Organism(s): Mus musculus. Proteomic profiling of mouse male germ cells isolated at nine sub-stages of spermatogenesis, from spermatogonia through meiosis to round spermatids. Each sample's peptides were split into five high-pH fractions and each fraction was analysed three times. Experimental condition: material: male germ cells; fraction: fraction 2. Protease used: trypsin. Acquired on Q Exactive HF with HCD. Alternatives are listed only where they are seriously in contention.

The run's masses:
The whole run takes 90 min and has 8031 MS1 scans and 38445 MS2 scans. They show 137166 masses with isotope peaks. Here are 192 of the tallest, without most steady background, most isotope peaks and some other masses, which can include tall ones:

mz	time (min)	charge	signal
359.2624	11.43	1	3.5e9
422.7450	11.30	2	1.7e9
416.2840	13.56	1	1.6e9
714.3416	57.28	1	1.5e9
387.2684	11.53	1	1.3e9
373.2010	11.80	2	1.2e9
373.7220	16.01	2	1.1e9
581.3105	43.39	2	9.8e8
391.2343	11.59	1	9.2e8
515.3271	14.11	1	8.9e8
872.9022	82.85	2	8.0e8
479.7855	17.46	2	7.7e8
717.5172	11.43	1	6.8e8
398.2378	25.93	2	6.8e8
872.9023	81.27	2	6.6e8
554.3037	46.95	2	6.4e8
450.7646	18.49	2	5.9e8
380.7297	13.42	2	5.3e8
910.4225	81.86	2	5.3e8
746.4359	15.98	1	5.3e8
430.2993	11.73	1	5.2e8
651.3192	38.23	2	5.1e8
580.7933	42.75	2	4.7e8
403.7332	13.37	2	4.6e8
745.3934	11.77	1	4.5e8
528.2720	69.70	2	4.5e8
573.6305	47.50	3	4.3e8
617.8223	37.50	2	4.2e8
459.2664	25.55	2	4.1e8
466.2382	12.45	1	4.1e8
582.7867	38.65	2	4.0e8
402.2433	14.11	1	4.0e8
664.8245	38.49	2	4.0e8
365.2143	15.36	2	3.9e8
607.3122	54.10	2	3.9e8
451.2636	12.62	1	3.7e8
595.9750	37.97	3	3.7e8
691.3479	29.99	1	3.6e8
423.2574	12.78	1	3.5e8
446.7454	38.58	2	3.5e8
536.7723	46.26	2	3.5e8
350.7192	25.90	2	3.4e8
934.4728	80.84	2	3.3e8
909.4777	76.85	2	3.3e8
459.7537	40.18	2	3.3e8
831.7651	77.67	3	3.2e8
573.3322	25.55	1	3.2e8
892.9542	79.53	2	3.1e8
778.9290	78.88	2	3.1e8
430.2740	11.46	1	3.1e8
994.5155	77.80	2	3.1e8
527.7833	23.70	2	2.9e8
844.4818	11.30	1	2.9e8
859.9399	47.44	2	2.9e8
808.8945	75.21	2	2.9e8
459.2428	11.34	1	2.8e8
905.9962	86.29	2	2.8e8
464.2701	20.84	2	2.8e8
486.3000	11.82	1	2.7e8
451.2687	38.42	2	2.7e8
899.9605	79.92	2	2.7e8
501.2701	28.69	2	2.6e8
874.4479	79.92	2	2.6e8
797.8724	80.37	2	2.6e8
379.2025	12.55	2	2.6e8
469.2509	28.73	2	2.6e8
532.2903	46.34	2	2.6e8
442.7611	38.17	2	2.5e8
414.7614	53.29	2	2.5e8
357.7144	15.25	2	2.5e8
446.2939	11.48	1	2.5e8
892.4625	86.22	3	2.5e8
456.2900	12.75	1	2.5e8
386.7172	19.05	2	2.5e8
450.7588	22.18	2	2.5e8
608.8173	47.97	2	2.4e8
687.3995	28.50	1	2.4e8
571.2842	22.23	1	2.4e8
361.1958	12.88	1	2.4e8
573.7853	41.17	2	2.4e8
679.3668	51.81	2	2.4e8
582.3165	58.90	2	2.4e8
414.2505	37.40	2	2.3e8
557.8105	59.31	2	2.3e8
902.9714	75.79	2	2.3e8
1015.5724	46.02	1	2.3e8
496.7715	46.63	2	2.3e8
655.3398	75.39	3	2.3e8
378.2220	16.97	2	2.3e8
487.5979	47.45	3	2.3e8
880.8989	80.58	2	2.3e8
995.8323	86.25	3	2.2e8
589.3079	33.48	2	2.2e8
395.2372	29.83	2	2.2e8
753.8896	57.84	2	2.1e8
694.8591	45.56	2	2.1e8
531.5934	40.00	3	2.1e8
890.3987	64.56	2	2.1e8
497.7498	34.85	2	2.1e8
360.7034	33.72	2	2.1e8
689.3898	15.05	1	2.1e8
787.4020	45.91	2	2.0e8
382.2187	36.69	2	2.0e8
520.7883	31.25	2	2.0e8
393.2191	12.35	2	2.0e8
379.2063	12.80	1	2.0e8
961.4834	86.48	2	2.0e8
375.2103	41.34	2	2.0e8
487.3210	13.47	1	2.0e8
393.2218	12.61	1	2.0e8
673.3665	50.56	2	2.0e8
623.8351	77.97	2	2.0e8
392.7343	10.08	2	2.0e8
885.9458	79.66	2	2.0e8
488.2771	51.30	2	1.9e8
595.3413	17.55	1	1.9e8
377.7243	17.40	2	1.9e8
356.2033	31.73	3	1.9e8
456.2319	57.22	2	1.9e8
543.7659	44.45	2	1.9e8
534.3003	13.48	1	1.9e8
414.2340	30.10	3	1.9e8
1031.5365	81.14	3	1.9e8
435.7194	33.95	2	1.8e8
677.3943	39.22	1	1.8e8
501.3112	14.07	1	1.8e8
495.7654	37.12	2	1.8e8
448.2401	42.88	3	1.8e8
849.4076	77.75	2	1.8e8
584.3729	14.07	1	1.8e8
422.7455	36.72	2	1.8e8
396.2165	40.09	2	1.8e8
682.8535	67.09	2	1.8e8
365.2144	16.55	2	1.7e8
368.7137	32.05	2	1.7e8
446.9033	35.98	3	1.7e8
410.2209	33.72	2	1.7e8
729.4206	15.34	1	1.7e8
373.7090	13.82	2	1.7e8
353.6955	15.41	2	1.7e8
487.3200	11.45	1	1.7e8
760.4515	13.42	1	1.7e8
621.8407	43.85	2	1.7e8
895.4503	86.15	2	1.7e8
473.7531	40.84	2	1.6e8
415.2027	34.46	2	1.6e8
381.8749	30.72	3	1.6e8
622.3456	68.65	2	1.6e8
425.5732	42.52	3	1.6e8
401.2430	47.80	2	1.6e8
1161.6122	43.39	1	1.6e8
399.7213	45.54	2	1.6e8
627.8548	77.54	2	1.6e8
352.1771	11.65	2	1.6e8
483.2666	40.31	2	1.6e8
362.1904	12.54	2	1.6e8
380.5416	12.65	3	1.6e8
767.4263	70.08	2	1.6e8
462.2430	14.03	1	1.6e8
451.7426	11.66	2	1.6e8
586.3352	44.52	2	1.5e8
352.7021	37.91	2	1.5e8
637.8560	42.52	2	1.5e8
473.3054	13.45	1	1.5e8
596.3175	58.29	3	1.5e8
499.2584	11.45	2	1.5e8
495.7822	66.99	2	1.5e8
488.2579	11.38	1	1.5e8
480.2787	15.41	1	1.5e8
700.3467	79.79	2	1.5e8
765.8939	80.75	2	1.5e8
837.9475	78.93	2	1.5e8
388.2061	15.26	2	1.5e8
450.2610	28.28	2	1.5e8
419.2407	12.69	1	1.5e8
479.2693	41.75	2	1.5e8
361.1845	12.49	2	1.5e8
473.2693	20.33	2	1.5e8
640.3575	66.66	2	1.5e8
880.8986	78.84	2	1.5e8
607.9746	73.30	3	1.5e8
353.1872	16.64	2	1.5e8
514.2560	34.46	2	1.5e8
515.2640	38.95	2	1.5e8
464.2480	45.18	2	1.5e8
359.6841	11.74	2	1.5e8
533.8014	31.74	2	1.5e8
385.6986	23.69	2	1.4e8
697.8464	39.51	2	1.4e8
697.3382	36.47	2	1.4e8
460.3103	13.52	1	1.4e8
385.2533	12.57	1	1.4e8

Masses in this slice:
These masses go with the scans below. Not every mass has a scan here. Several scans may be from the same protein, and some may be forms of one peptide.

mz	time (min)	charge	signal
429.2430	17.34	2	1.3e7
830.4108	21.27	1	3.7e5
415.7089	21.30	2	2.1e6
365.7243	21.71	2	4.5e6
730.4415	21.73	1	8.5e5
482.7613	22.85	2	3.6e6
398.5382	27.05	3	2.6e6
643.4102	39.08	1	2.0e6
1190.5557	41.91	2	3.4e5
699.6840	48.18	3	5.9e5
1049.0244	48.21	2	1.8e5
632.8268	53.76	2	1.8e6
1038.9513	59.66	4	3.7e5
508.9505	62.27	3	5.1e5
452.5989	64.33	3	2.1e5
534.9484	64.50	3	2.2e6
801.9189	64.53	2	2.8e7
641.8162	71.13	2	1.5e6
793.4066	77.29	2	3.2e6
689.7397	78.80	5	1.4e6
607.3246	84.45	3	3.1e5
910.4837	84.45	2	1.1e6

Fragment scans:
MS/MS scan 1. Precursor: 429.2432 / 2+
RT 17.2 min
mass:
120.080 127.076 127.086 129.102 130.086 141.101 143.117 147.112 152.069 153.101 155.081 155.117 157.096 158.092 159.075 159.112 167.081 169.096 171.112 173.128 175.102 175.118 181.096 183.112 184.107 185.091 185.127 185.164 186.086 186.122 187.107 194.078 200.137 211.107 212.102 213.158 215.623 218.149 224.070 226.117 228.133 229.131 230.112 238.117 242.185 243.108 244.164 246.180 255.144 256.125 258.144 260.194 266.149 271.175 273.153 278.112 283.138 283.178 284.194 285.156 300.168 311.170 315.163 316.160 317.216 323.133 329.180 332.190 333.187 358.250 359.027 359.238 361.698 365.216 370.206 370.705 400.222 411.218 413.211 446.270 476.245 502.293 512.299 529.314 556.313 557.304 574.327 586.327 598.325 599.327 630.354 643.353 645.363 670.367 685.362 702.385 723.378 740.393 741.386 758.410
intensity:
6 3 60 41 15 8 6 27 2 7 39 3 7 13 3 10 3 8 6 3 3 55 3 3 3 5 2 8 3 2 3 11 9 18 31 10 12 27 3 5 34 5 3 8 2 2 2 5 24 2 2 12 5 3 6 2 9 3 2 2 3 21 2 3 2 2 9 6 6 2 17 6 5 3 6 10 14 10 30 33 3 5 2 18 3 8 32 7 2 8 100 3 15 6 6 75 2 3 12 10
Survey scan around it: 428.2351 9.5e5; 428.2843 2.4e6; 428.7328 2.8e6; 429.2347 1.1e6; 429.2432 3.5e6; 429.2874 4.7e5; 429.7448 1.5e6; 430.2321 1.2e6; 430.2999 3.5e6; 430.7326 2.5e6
Rank 1: VQTVPSAR [0.99]
From: Speckle targeted PIP5K1A-regulated poly(A) polymerase (Tut1, Q8R3F9)
Fragment annotation: 175.118 [y1], 333.187 [y3], 215.623 [y4 2+], 529.314 [y5], 630.354 [y6], 758.410 [y7], 228.133 [b2], 329.180 [b3], 158.092 [y1-NH3], 229.131 [y2-NH3], 316.160 [y3-NH3], 413.211 [y4-NH3], 740.393 [y7-H2O], 741.386 [y7-NH3], 370.705 [y7-H2O 2+], 211.107 [b2-NH3], 311.170 [b3-H2O], 411.218 [b4-NH3], 200.137 [a2]

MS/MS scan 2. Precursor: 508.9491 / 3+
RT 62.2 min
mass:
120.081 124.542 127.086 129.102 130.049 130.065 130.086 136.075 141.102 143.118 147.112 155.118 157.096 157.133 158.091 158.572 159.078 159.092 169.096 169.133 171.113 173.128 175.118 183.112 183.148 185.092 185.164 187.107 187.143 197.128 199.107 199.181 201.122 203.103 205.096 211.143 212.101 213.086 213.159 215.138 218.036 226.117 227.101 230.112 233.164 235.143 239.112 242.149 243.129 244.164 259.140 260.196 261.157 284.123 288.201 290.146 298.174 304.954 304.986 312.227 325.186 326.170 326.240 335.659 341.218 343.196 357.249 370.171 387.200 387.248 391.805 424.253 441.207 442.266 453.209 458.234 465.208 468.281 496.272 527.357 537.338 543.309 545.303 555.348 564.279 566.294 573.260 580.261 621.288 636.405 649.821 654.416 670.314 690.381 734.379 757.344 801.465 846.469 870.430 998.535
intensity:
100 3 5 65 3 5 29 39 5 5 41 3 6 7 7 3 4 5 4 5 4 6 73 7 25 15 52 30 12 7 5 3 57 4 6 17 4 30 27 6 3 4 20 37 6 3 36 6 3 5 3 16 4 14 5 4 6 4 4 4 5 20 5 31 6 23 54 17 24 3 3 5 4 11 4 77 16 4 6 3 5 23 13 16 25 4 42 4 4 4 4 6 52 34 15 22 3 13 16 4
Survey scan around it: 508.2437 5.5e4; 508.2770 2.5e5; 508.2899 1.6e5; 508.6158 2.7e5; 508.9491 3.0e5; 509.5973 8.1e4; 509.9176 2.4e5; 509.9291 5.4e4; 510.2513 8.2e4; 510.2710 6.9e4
Rank 1: VLTQLVLSPDAPDR at M+1 [0.98]
From: RNA polymerase II subunit A C-terminal domain phosphatase (Ctdp1, Q7TSG2)
Fragment annotation: 175.118 [y1], 290.146 [y2], 387.200 [y3], 458.234 [y4], 573.260 [y5], 670.314 [y6], 335.659 [y6 2+], 757.344 [y7], 870.430 [y8], 213.159 [b2], 442.266 [b4], 555.348 [b5], 654.416 [b6], 158.091 [y1-NH3], 370.171 [y3-NH3], 441.207 [y4-NH3], 424.253 [b4-H2O], 537.338 [b5-H2O], 636.405 [b6-H2O], 185.164 [a2], 527.357 [a5], 284.123 [int(PDA)], 298.174 [int(LSP)], 325.186 [int(LTQ-H2O)], 326.240 [int(LVL)], 341.218 [int(QLV)], 343.196 [int(LTQ)]

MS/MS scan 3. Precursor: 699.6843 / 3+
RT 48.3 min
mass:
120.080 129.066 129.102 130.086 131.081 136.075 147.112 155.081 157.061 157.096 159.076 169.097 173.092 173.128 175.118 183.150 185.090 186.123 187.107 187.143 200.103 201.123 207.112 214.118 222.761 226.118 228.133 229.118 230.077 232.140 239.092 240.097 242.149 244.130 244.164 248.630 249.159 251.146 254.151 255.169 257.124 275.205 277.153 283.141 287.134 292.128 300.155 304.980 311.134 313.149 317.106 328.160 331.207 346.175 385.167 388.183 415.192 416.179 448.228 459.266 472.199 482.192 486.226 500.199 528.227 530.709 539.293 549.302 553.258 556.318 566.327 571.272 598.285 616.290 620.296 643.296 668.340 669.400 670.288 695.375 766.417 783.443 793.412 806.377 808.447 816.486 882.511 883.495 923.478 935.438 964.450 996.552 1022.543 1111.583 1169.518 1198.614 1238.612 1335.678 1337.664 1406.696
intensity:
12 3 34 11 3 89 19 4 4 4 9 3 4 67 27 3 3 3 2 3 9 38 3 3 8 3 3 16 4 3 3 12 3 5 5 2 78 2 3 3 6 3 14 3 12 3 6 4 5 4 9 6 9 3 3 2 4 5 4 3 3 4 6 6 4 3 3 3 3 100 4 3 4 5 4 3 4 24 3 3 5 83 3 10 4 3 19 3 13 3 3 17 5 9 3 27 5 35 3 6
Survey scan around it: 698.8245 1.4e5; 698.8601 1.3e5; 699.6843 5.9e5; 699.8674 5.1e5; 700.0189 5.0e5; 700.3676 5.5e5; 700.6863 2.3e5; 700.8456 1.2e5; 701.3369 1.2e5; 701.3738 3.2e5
Rank 1: YISAQQAPSEVDLEQYKK [0.99]
From: Sec1 family domain-containing protein 1 (Scfd1, Q8BRF7)
Fragment annotation: 147.112 [y1], 275.205 [y2], 566.327 [y4], 695.375 [y5], 808.447 [y6], 923.478 [y7], 1022.543 [y8], 1238.612 [y10], 1335.678 [y11], 668.340 [y11 2+], 1406.696 [y12], 277.153 [b2], 129.102 [y1-H2O], 130.086 [y1-NH3], 549.302 [y4-NH3], 346.175 [b3-H2O], 249.159 [a2], 287.134 [int(SAQ)], 328.160 [int(AQQ)], 385.167 [int(APSE)], 415.192 [int(SAQQ)], 528.227 [int(PSEVD)], 136.075 [Imm-Y]

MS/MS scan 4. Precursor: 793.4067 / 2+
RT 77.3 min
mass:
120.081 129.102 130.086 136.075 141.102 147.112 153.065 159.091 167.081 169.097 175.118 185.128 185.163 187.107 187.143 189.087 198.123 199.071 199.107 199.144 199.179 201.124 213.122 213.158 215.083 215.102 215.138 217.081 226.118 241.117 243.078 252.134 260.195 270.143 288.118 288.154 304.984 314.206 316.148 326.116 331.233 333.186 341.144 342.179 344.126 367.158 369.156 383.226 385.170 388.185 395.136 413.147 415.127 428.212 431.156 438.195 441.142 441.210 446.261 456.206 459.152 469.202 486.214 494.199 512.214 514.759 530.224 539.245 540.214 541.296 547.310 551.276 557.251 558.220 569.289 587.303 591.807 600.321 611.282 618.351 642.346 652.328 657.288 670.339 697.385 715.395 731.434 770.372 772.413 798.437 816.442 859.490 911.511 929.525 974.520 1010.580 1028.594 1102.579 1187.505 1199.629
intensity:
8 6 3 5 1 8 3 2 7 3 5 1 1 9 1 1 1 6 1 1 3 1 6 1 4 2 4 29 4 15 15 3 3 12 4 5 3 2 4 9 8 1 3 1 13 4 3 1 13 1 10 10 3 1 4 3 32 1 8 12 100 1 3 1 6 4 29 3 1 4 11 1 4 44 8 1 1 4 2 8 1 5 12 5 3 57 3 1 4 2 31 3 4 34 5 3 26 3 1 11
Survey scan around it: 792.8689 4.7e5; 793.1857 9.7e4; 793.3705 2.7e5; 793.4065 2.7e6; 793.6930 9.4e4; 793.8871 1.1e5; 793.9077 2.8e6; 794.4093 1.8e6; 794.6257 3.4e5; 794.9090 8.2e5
Rank 1: (-17.03)-QMTDVVLTPATDALK [0.99]
From: Nuclear pore complex protein Nup93 (Nup93, Q8BJ71)
Fragment annotation: 147.112 [y1], 260.195 [y2], 331.233 [y3], 446.261 [y4], 547.310 [y5], 715.395 [y7], 816.442 [y8], 929.525 [y9], 1028.594 [y10], 243.078 [b2], 344.126 [b3], 459.152 [b4], 558.220 [b5], 657.288 [b6], 770.372 [b7], 129.102 [y1-H2O], 130.086 [y1-NH3], 314.206 [y3-NH3], 697.385 [y7-H2O], 798.437 [y8-H2O], 911.511 [y9-H2O], 1010.580 [y10-H2O], 326.116 [b3-H2O], 441.142 [b4-H2O], 540.214 [b5-H2O], 215.083 [a2], 431.156 [a4], 530.224 [a5], 141.102 [int(PA-CO)], 169.097 [int(PA)], 185.128 [int(AL)], 185.163 [int(VL-CO)], 187.107 [int(DV-CO)], 187.143 [int(LT-CO)], 189.087 [int(TD-CO)], 199.071 [int(TD-H2O)], 199.107 [int(TP)], 199.144 [int(VV)], 213.158 [int(VL)], 215.102 [int(DV)], 215.138 [int(LT)], 217.081 [int(TD)], 252.134 [int(TPA-H2O)], 270.143 [int(TPA)], 288.118 [int(ATD)], 316.148 [int(TDV)], 383.226 [int(LTPA)], 385.170 [int(PATD)], 456.206 [int(PATDA)], 569.289 [int(PATDAL)]

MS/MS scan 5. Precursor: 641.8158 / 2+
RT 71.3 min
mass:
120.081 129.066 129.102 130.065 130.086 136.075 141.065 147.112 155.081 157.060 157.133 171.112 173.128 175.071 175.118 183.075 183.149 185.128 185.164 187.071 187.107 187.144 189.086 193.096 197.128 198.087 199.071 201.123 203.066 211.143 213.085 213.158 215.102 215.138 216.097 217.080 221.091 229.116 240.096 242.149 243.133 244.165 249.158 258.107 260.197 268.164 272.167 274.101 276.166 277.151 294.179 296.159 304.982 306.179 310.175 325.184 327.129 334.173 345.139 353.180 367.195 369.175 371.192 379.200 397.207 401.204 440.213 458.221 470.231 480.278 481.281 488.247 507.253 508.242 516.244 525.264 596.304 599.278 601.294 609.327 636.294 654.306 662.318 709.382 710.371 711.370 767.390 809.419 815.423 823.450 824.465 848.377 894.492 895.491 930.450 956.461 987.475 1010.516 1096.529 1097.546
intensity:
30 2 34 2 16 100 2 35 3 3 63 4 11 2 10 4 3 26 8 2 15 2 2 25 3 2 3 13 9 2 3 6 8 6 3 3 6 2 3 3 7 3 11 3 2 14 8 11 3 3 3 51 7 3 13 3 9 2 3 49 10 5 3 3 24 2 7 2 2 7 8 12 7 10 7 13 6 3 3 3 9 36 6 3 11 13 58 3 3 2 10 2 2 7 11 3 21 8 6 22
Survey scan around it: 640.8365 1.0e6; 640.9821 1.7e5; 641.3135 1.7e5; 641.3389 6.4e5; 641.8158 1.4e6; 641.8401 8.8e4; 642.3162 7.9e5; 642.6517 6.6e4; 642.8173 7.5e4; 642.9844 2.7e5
Rank 1: (-17.03)-QALGYLEQSYK [0.99]
From: Nuclear pore complex protein Nup93 (Nup93, Q8BJ71)
Fragment annotation: 147.112 [y1], 310.175 [y2], 397.207 [y3], 525.264 [y4], 654.306 [y5], 767.390 [y6], 930.450 [y7], 987.475 [y8], 183.075 [b2], 296.159 [b3], 353.180 [b4], 516.244 [b5], 129.102 [y1-H2O], 130.086 [y1-NH3], 379.200 [y3-H2O], 507.253 [y4-H2O], 508.242 [y4-NH3], 636.294 [y5-H2O], 155.081 [a2], 268.164 [a3], 325.184 [a4], 488.247 [a5], 171.112 [int(LG)], 193.096 [int(GY-CO)], 198.087 [int(QS-H2O)], 215.138 [int(LE-CO)], 216.097 [int(QS)], 221.091 [int(GY)], 240.096 [int(EQ-H2O)], 242.149 [int(ALG)], 243.133 [int(LE)], 258.107 [int(EQ)], 327.129 [int(EQS-H2O)], 334.173 [int(LGY)], 345.139 [int(EQS)], 371.192 [int(LEQ)], 136.075 [Imm-Y]
Probable second peptide in the scan: ALSDALTELGYK/2 at m/z 640.84, with 185.128 [b2], 367.195 [y3], 458.221 [b5], 480.278 [y4], 710.371 [y6], 823.450 [y7], 894.492 [y8]

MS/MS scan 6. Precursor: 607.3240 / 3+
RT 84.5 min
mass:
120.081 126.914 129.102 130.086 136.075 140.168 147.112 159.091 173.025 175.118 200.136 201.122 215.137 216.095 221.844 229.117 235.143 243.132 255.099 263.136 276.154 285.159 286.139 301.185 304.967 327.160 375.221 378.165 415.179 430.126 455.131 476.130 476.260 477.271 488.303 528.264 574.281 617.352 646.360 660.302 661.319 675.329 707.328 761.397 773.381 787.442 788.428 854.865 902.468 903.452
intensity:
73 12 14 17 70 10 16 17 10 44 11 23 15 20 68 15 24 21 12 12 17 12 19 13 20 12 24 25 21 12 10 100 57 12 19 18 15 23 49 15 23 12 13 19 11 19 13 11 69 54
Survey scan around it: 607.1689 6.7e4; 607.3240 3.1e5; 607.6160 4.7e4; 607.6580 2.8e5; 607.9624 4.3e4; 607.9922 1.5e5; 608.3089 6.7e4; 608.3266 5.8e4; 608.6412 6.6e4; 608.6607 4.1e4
Rank 1: VYDITNVLDGIELVEK [0.99]
From: Transcription factor E2F6 (E2f6, O54917)
Fragment annotation: 147.112 [y1], 276.154 [y2], 375.221 [y3], 488.303 [y4], 617.352 [y5], 787.442 [y7], 902.468 [y8], 263.136 [b2], 378.165 [b3], 129.102 [y1-H2O], 130.086 [y1-NH3], 574.281 [b5-H2O], 235.143 [a2], 286.139 [int(LDG)], 415.179 [int(DGIE)], 136.075 [Imm-Y]

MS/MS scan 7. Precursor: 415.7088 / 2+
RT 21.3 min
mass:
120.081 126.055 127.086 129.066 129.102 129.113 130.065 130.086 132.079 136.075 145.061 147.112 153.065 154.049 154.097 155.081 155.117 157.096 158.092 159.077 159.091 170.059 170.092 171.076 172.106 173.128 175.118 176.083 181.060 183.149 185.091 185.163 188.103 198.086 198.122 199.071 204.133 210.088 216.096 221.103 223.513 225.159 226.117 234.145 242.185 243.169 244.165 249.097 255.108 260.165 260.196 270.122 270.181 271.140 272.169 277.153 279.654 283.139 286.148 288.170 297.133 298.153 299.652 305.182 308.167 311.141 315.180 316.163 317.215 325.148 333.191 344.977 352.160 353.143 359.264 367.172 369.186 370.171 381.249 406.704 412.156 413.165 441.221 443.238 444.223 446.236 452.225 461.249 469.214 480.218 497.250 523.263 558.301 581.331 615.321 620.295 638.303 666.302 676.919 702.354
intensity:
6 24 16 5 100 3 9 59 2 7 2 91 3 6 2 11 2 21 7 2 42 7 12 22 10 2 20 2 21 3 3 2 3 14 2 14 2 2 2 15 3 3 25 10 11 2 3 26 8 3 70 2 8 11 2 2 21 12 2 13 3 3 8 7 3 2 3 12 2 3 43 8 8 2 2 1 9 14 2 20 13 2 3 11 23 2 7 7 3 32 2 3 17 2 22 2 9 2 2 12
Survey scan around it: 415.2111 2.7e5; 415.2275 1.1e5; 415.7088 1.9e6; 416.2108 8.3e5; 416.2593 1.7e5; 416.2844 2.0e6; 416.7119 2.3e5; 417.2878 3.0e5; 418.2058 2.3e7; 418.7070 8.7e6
Rank 1: QSGPQWK [0.99]
From: YLP motif-containing protein 1 (Ylpm1, D3YWX2)
Fragment annotation: 147.112 [y1], 333.191 [y2], 461.249 [y3], 558.301 [y4], 279.654 [y4 2+], 615.321 [y5], 308.167 [y5 2+], 702.354 [y6], 216.096 [b2], 370.171 [b4], 129.102 [y1-H2O], 130.086 [y1-NH3], 315.180 [y2-H2O], 316.163 [y2-NH3], 443.238 [y3-H2O], 444.223 [y3-NH3], 271.140 [y4-NH3 2+], 299.652 [y5-NH3 2+], 198.086 [b2-H2O], 199.071 [b2-NH3], 255.108 [b3-H2O], 352.160 [b4-H2O], 353.143 [b4-NH3], 480.218 [b5-H2O], 666.302 [b6-H2O], 188.103 [a2], 406.704 [prec-H2O 2+], 127.086 [int(GP-CO)], 145.061 [int(SG)], 155.081 [int(GP)], 198.122 [int(PQ-CO)], 226.117 [int(PQ)], 283.139 [int(GPQ)], 469.214 [int(GPQW)], 159.091 [Imm-W]

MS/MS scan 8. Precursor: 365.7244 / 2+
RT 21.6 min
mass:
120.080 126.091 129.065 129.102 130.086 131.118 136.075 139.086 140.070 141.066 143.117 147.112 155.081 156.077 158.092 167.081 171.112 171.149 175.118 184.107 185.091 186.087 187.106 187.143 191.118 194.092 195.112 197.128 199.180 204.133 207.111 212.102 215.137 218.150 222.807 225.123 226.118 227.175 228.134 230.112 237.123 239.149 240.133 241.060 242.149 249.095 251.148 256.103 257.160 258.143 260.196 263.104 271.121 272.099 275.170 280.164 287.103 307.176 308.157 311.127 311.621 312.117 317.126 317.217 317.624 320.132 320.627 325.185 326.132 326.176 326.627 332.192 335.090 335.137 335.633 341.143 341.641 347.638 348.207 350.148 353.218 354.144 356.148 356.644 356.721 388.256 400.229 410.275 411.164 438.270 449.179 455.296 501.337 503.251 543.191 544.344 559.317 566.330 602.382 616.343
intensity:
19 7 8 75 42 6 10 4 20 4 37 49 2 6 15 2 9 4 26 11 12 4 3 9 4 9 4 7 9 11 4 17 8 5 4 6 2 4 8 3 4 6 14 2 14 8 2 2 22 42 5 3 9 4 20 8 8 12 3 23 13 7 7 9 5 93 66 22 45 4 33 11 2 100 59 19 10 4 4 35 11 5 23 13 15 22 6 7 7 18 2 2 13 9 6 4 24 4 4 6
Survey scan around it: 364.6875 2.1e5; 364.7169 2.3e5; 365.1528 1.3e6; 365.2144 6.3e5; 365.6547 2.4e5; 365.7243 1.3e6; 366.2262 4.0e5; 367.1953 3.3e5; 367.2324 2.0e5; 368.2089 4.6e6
Rank 1: QTLLGAK [0.99]
From: Rho GTPase-activating protein 21 (Arhgap21, Q6DFV3)
Fragment annotation: 147.112 [y1], 218.150 [y2], 275.170 [y3], 388.256 [y4], 501.337 [y5], 602.382 [y6], 230.112 [b2], 129.102 [y1-H2O], 130.086 [y1-NH3], 257.160 [y3-H2O], 258.143 [y3-NH3], 212.102 [b2-H2O], 325.185 [b3-H2O], 326.176 [b3-NH3], 438.270 [b4-H2O], 566.330 [b6-H2O], 356.721 [prec-H2O 2+]

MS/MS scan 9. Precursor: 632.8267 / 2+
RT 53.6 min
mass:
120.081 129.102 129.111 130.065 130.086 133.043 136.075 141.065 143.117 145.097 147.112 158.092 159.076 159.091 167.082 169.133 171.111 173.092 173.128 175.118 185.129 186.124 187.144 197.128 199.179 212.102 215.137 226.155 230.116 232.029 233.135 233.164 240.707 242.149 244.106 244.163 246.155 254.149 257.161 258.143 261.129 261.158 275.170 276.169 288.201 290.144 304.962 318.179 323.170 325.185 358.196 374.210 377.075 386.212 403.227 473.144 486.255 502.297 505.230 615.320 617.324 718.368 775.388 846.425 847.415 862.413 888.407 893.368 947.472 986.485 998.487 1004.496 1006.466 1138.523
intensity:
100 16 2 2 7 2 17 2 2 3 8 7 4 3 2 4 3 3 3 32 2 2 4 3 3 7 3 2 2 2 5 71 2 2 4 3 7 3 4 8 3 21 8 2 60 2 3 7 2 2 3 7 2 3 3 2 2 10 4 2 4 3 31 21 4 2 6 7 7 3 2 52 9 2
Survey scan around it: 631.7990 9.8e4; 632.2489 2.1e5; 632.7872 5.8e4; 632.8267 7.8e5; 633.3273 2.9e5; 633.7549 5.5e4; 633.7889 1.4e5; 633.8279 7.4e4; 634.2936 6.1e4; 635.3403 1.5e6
Rank 1: FLGTAGTDVDLR [0.99]
From: FH1/FH2 domain-containing protein 1 (Fhod1, Q6P9Q4)
Fragment annotation: 175.118 [y1], 288.201 [y2], 403.227 [y3], 502.297 [y4], 617.324 [y5], 718.368 [y6], 775.388 [y7], 846.425 [y8], 947.472 [y9], 1004.496 [y10], 261.158 [b2], 318.179 [b3], 158.092 [y1-NH3], 986.485 [y10-H2O], 233.164 [a2], 141.065 [int(GT-H2O)], 143.117 [int(LG-CO)], 145.097 [int(TA-CO)], 159.076 [int(GT)], 171.111 [int(LG)], 173.092 [int(TA)], 120.081 [Imm-F], 129.111 [Imm-R]

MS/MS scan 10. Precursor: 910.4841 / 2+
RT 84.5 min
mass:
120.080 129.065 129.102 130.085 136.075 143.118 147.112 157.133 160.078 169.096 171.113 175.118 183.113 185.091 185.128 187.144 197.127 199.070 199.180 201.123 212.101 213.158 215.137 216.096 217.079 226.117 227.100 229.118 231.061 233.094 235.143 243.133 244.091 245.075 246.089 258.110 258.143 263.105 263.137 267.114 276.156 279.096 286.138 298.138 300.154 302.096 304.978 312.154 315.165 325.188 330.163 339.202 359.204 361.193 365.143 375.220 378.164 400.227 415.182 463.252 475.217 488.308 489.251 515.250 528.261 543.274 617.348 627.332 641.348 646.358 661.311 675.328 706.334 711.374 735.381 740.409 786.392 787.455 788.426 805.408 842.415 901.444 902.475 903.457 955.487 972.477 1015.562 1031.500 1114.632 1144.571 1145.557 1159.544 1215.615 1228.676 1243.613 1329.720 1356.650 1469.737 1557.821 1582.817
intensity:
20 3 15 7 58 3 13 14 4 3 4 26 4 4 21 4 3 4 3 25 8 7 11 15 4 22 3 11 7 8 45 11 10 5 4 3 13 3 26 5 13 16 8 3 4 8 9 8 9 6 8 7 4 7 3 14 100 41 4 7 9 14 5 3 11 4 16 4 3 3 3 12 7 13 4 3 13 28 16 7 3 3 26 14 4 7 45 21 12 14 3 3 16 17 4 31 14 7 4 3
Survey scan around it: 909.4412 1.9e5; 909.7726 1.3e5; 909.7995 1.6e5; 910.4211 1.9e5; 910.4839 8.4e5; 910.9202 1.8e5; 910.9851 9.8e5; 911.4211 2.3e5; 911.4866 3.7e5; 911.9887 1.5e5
The same neutral mass as scan 6, in a different charge state and at about the same time. The peaks in common include scan 6's b3, y1, y2, y3, y4, y5, y7 and y8.
Rank 1: VYDITNVLDGIELVEK [0.99]
From: Transcription factor E2F6 (E2f6, O54917)
Fragment annotation: 147.112 [y1], 276.156 [y2], 375.220 [y3], 488.308 [y4], 617.348 [y5], 787.455 [y7], 902.475 [y8], 1015.562 [y9], 1114.632 [y10], 1228.676 [y11], 1329.720 [y12], 1557.821 [y14], 263.137 [b2], 378.164 [b3], 706.334 [b6], 805.408 [b7], 129.102 [y1-H2O], 130.085 [y1-NH3], 258.143 [y2-H2O], 235.143 [a2], 143.118 [int(GI-CO)], 171.113 [int(GI)], 187.144 [int(IT-CO)], 197.127 [int(IT-H2O)], 201.123 [int(DI-CO)], 213.158 [int(VL)], 215.137 [int(IT)], 216.096 [int(TN)], 229.118 [int(DI)], 243.133 [int(IE)], 279.096 [int(YD)], 286.138 [int(LDG)], 300.154 [int(GIE)], 312.154 [int(DIT-H2O)], 315.165 [int(TNV)], 330.163 [int(DIT)], 415.182 [int(DGIE)], 136.075 [Imm-Y]

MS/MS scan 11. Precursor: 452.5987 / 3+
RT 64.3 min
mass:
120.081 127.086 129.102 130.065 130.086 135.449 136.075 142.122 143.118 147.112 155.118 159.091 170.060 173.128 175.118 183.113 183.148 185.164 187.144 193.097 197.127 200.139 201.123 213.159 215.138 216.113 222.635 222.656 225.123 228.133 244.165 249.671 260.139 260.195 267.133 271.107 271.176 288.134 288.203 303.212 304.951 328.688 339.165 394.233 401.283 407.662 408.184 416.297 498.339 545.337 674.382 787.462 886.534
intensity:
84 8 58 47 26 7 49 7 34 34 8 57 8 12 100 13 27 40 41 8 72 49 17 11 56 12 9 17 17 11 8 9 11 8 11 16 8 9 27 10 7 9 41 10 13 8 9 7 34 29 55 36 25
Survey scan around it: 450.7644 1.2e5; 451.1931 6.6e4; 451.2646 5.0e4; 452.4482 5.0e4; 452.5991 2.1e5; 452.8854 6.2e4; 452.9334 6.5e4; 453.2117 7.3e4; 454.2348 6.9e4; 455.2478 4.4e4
Rank 1: ELNLVLEEIKR [0.99]
From: Alpha-1,3-mannosyl-glycoprotein 4-beta-N-acetylglucosaminyltransferase B (Mgat4b, Q812F8)
Fragment annotation: 175.118 [y1], 303.212 [y2], 416.297 [y3], 545.337 [y4], 674.382 [y5], 787.462 [y6], 394.233 [y6 2+], 886.534 [y7], 200.139 [y3-NH3 2+], 328.688 [y5-H2O 2+], 225.123 [b2-H2O], 339.165 [b3-H2O], 215.138 [a2]

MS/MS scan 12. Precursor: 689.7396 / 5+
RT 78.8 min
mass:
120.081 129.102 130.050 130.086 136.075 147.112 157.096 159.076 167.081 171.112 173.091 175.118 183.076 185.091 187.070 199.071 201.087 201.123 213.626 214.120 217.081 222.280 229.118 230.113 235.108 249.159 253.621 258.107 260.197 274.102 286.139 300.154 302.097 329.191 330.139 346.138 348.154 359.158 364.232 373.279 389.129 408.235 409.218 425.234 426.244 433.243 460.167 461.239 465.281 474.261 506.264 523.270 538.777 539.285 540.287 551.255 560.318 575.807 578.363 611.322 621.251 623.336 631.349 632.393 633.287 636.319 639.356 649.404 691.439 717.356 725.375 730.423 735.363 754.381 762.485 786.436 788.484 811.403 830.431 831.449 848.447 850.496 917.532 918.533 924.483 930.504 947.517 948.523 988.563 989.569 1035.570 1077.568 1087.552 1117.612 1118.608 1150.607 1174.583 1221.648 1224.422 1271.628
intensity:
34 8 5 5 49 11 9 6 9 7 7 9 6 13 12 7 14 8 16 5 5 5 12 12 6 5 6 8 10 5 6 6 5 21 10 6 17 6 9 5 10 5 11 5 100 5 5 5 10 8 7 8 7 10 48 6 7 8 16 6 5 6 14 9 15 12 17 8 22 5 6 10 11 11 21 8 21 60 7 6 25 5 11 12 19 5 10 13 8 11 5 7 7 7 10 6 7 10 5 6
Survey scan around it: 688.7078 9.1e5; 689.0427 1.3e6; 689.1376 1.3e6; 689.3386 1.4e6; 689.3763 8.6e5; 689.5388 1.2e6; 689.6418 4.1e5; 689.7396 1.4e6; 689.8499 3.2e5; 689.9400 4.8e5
Rank 1: ILHTLLASGEDALDFTQESEPSYIGDVNPPGR at M+3 [0.98]
From: Nuclear pore complex protein Nup93 (Nup93, Q8BJ71)
Fragment annotation: 175.118 [y1], 329.191 [y3], 426.244 [y4], 213.626 [y4 2+], 540.287 [y5], 639.356 [y6], 754.381 [y7], 811.403 [y8], 924.483 [y9], 1087.552 [y10], 1174.583 [y11], 1271.628 [y12], 636.319 [y12 2+], 364.232 [b3], 465.281 [b4], 578.363 [b5], 691.439 [b6], 762.485 [b7], 1035.570 [b10], 1150.607 [b11], 575.807 [b11 2+], 1221.648 [b12], 611.322 [b12 2+], 725.375 [b14 2+], 408.235 [y4-H2O], 409.218 [y4-NH3], 157.096 [int(PS-CO)], 159.076 [int(AS)], 167.081 [int(PS-H2O)], 171.112 [int(IG)], 185.091 [int(PS)], 187.070 [int(GE)], 199.071 [int(ES-H2O)], 201.123 [int(LD-CO)], 214.120 [int(VN)], 217.081 [int(ES)], 229.118 [int(LD)], 230.113 [int(TQ)], 258.107 [int(QE)], 274.102 [int(SGE)], 286.139 [int(IGD)], 300.154 [int(DAL)], 302.097 [int(GED)], 348.154 [int(PSY)], 389.129 [int(SGED)], 461.239 [int(PSYI)], 633.287 [int(PSYIGD)], 120.081 [Imm-F], 136.075 [Imm-Y]

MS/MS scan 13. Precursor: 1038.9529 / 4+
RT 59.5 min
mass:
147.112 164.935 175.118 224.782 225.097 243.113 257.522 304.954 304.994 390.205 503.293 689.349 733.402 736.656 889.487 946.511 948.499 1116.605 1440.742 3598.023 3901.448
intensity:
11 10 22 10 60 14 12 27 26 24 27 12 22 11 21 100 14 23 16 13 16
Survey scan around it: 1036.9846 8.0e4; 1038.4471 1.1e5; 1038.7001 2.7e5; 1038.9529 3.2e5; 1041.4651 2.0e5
Rank 1: HSPMAEHMPSSHHSSEMMGSDANLDSDQGLGGVMVLSQR at M+3 [0.60] or none of these [0.40]
From: YLP motif-containing protein 1 (Ylpm1, D3YWX2), if the peptide is right
Fragment annotation: 175.118 [y1], 390.205 [y3], 503.293 [y4], 733.402 [y6], 889.487 [y8], 946.511 [y9], 1116.605 [y11], 225.097 [b2]

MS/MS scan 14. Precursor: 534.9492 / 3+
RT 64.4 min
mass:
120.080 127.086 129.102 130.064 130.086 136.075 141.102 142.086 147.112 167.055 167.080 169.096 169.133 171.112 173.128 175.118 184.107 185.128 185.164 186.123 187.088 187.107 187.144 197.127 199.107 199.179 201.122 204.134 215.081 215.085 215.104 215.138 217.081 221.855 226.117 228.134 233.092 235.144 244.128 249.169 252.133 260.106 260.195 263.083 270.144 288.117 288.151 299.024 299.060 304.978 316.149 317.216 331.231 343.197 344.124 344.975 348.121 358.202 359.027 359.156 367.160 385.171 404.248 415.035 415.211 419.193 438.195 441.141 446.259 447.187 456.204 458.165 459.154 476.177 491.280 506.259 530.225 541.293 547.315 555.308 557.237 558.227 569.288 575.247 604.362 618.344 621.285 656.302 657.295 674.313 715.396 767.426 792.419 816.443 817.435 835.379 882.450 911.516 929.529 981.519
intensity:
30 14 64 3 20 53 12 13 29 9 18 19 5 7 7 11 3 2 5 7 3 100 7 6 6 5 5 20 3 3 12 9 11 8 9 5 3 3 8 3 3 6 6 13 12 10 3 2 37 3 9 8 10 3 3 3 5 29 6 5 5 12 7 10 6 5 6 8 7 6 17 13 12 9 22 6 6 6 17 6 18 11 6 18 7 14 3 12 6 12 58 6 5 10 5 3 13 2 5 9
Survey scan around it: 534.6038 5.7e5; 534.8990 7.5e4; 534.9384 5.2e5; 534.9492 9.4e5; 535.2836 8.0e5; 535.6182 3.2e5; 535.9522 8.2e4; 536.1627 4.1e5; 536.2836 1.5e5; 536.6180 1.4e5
Compared with scan 4, the neutral mass is about 17.03 Da heavier. Shared peaks include scan 4's y1, y2, y3, y4, y7, y8 and y9. Moved by the same mass: scan 4's b2 to 260.106, b4 to 476.177, b5 to 575.247, b6 to 674.313.
Rank 1: QMTDVVLTPATDALK [0.99]
From: Nuclear pore complex protein Nup93 (Nup93, Q8BJ71)
Fragment annotation: 147.112 [y1], 260.195 [y2], 331.231 [y3], 446.259 [y4], 618.344 [y6], 715.396 [y7], 358.202 [y7 2+], 816.443 [y8], 929.529 [y9], 260.106 [b2], 476.177 [b4], 575.247 [b5], 674.313 [b6], 129.102 [y1-H2O], 130.086 [y1-NH3], 911.516 [y9-H2O], 344.124 [b3-NH3], 458.165 [b4-H2O], 459.154 [b4-NH3], 557.237 [b5-H2O], 558.227 [b5-NH3], 656.302 [b6-H2O], 657.295 [b6-NH3], 252.133 [int(TPA-H2O)], 270.144 [int(TPA)], 288.117 [int(ATD)], 316.149 [int(TDV)], 348.121 [int(MTD)], 359.156 [int(ATDA)], 385.171 [int(PATD)], 447.187 [int(MTDV)], 456.204 [int(PATDA)], 569.288 [int(PATDAL)]
Probable second peptide in the scan: DVYDKVDYLSSLGK/3 at m/z 534.60, with 204.134 [y2], 215.104 [b2], 317.216 [y3], 404.248 [y4], 491.280 [y5], 604.362 [y6], 621.285 [b5], 767.426 [y7], 835.379 [b7], 882.450 [y8], 981.519 [y9]

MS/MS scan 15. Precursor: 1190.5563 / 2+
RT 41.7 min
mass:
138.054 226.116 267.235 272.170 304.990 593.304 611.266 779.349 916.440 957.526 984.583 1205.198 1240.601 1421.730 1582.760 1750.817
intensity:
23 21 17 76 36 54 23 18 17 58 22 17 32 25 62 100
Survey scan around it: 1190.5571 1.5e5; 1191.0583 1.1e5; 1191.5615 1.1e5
Rank 1: MGPQGSAPAPSSAPLNHGEPSSFR at M+1 [0.60] or none of these [0.40]
From: RNA polymerase II subunit A C-terminal domain phosphatase (Ctdp1, Q7TSG2), if the peptide is right
Fragment annotation: 593.304 [y5], 916.440 [y8], 1240.601 [y11], 1582.760 [y15], 1750.817 [y17], 611.266 [b7-H2O], 779.349 [b9-H2O]

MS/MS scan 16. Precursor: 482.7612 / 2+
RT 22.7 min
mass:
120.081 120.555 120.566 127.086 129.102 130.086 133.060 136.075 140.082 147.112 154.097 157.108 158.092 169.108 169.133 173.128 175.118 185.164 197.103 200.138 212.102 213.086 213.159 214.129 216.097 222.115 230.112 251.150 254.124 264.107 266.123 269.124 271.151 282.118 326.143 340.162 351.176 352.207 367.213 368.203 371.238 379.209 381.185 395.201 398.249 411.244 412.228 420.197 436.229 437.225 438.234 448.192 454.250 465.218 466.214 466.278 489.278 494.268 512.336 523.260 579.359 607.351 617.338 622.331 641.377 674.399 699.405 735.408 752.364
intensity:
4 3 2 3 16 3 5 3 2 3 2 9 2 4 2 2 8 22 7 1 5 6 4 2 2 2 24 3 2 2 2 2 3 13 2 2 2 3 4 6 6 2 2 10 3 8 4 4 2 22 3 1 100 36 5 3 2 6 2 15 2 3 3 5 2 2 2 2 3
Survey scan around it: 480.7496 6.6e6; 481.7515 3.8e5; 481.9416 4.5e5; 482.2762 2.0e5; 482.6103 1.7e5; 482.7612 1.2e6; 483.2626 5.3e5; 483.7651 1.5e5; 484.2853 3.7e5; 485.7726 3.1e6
Rank 1: IVSGHLQPN [0.65] or none of these [0.35]
From: Nuclear pore complex protein Nup93 (Nup93, Q8BJ71), if the peptide is right
Fragment annotation: 133.060 [y1], 230.112 [y2], 752.364 [y7], 213.159 [b2], 494.268 [b5], 607.351 [b6], 735.408 [b7], 368.203 [b7 2+], 212.102 [y2-H2O], 213.086 [y2-NH3], 340.162 [y3-H2O], 185.164 [a2], 466.278 [a5], 579.359 [a6]

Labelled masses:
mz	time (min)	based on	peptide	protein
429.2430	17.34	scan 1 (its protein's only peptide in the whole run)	VQTVPSAR	Tut1 (rests on one peptide)
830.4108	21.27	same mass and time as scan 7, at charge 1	QSGPQWK	Ylpm1
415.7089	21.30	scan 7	QSGPQWK	Ylpm1
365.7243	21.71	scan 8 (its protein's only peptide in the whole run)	QTLLGAK	Arhgap21 (rests on one peptide)
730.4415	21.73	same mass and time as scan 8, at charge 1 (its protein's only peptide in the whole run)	QTLLGAK	Arhgap21 (rests on one peptide)
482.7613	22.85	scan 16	IVSGHLQPN (uncertain)	Nup93, if the peptide is right
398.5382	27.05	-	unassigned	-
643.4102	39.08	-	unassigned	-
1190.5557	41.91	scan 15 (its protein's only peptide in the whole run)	MGPQGSAPAPSSAPLNHGEPSSFR at M+1 (uncertain)	Ctdp1, if the peptide is right (rests on one peptide)
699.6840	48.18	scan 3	YISAQQAPSEVDLEQYKK	Scfd1
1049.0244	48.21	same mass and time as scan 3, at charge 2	YISAQQAPSEVDLEQYKK	Scfd1
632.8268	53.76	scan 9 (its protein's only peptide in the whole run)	FLGTAGTDVDLR	Fhod1 (rests on one peptide)
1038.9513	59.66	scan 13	HSPMAEHMPSSHHSSEMMGSDANLDSDQGLGGVMVLSQR at M+3 (uncertain)	Ylpm1, if the peptide is right
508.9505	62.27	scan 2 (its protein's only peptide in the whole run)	VLTQLVLSPDAPDR at M+1	Ctdp1 (rests on one peptide)
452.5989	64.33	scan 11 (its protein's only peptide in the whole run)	ELNLVLEEIKR	Mgat4b (rests on one peptide)
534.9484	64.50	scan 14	QMTDVVLTPATDALK	Nup93
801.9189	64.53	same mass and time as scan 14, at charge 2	QMTDVVLTPATDALK	Nup93
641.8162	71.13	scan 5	(-17.03)-QALGYLEQSYK	Nup93
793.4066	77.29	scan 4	(-17.03)-QMTDVVLTPATDALK	Nup93
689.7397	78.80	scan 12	ILHTLLASGEDALDFTQESEPSYIGDVNPPGR at M+3	Nup93
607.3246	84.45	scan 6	VYDITNVLDGIELVEK	E2f6
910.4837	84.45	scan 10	VYDITNVLDGIELVEK	E2f6

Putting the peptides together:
- Scans 4, 5, 12 and 14: 3 peptides of Nuclear pore complex protein Nup93 (Nup93, Q8BJ71). These scans cover residues 144-175, 229-243 and 257-267 of its 819 residues. Scan 16 may belong here too.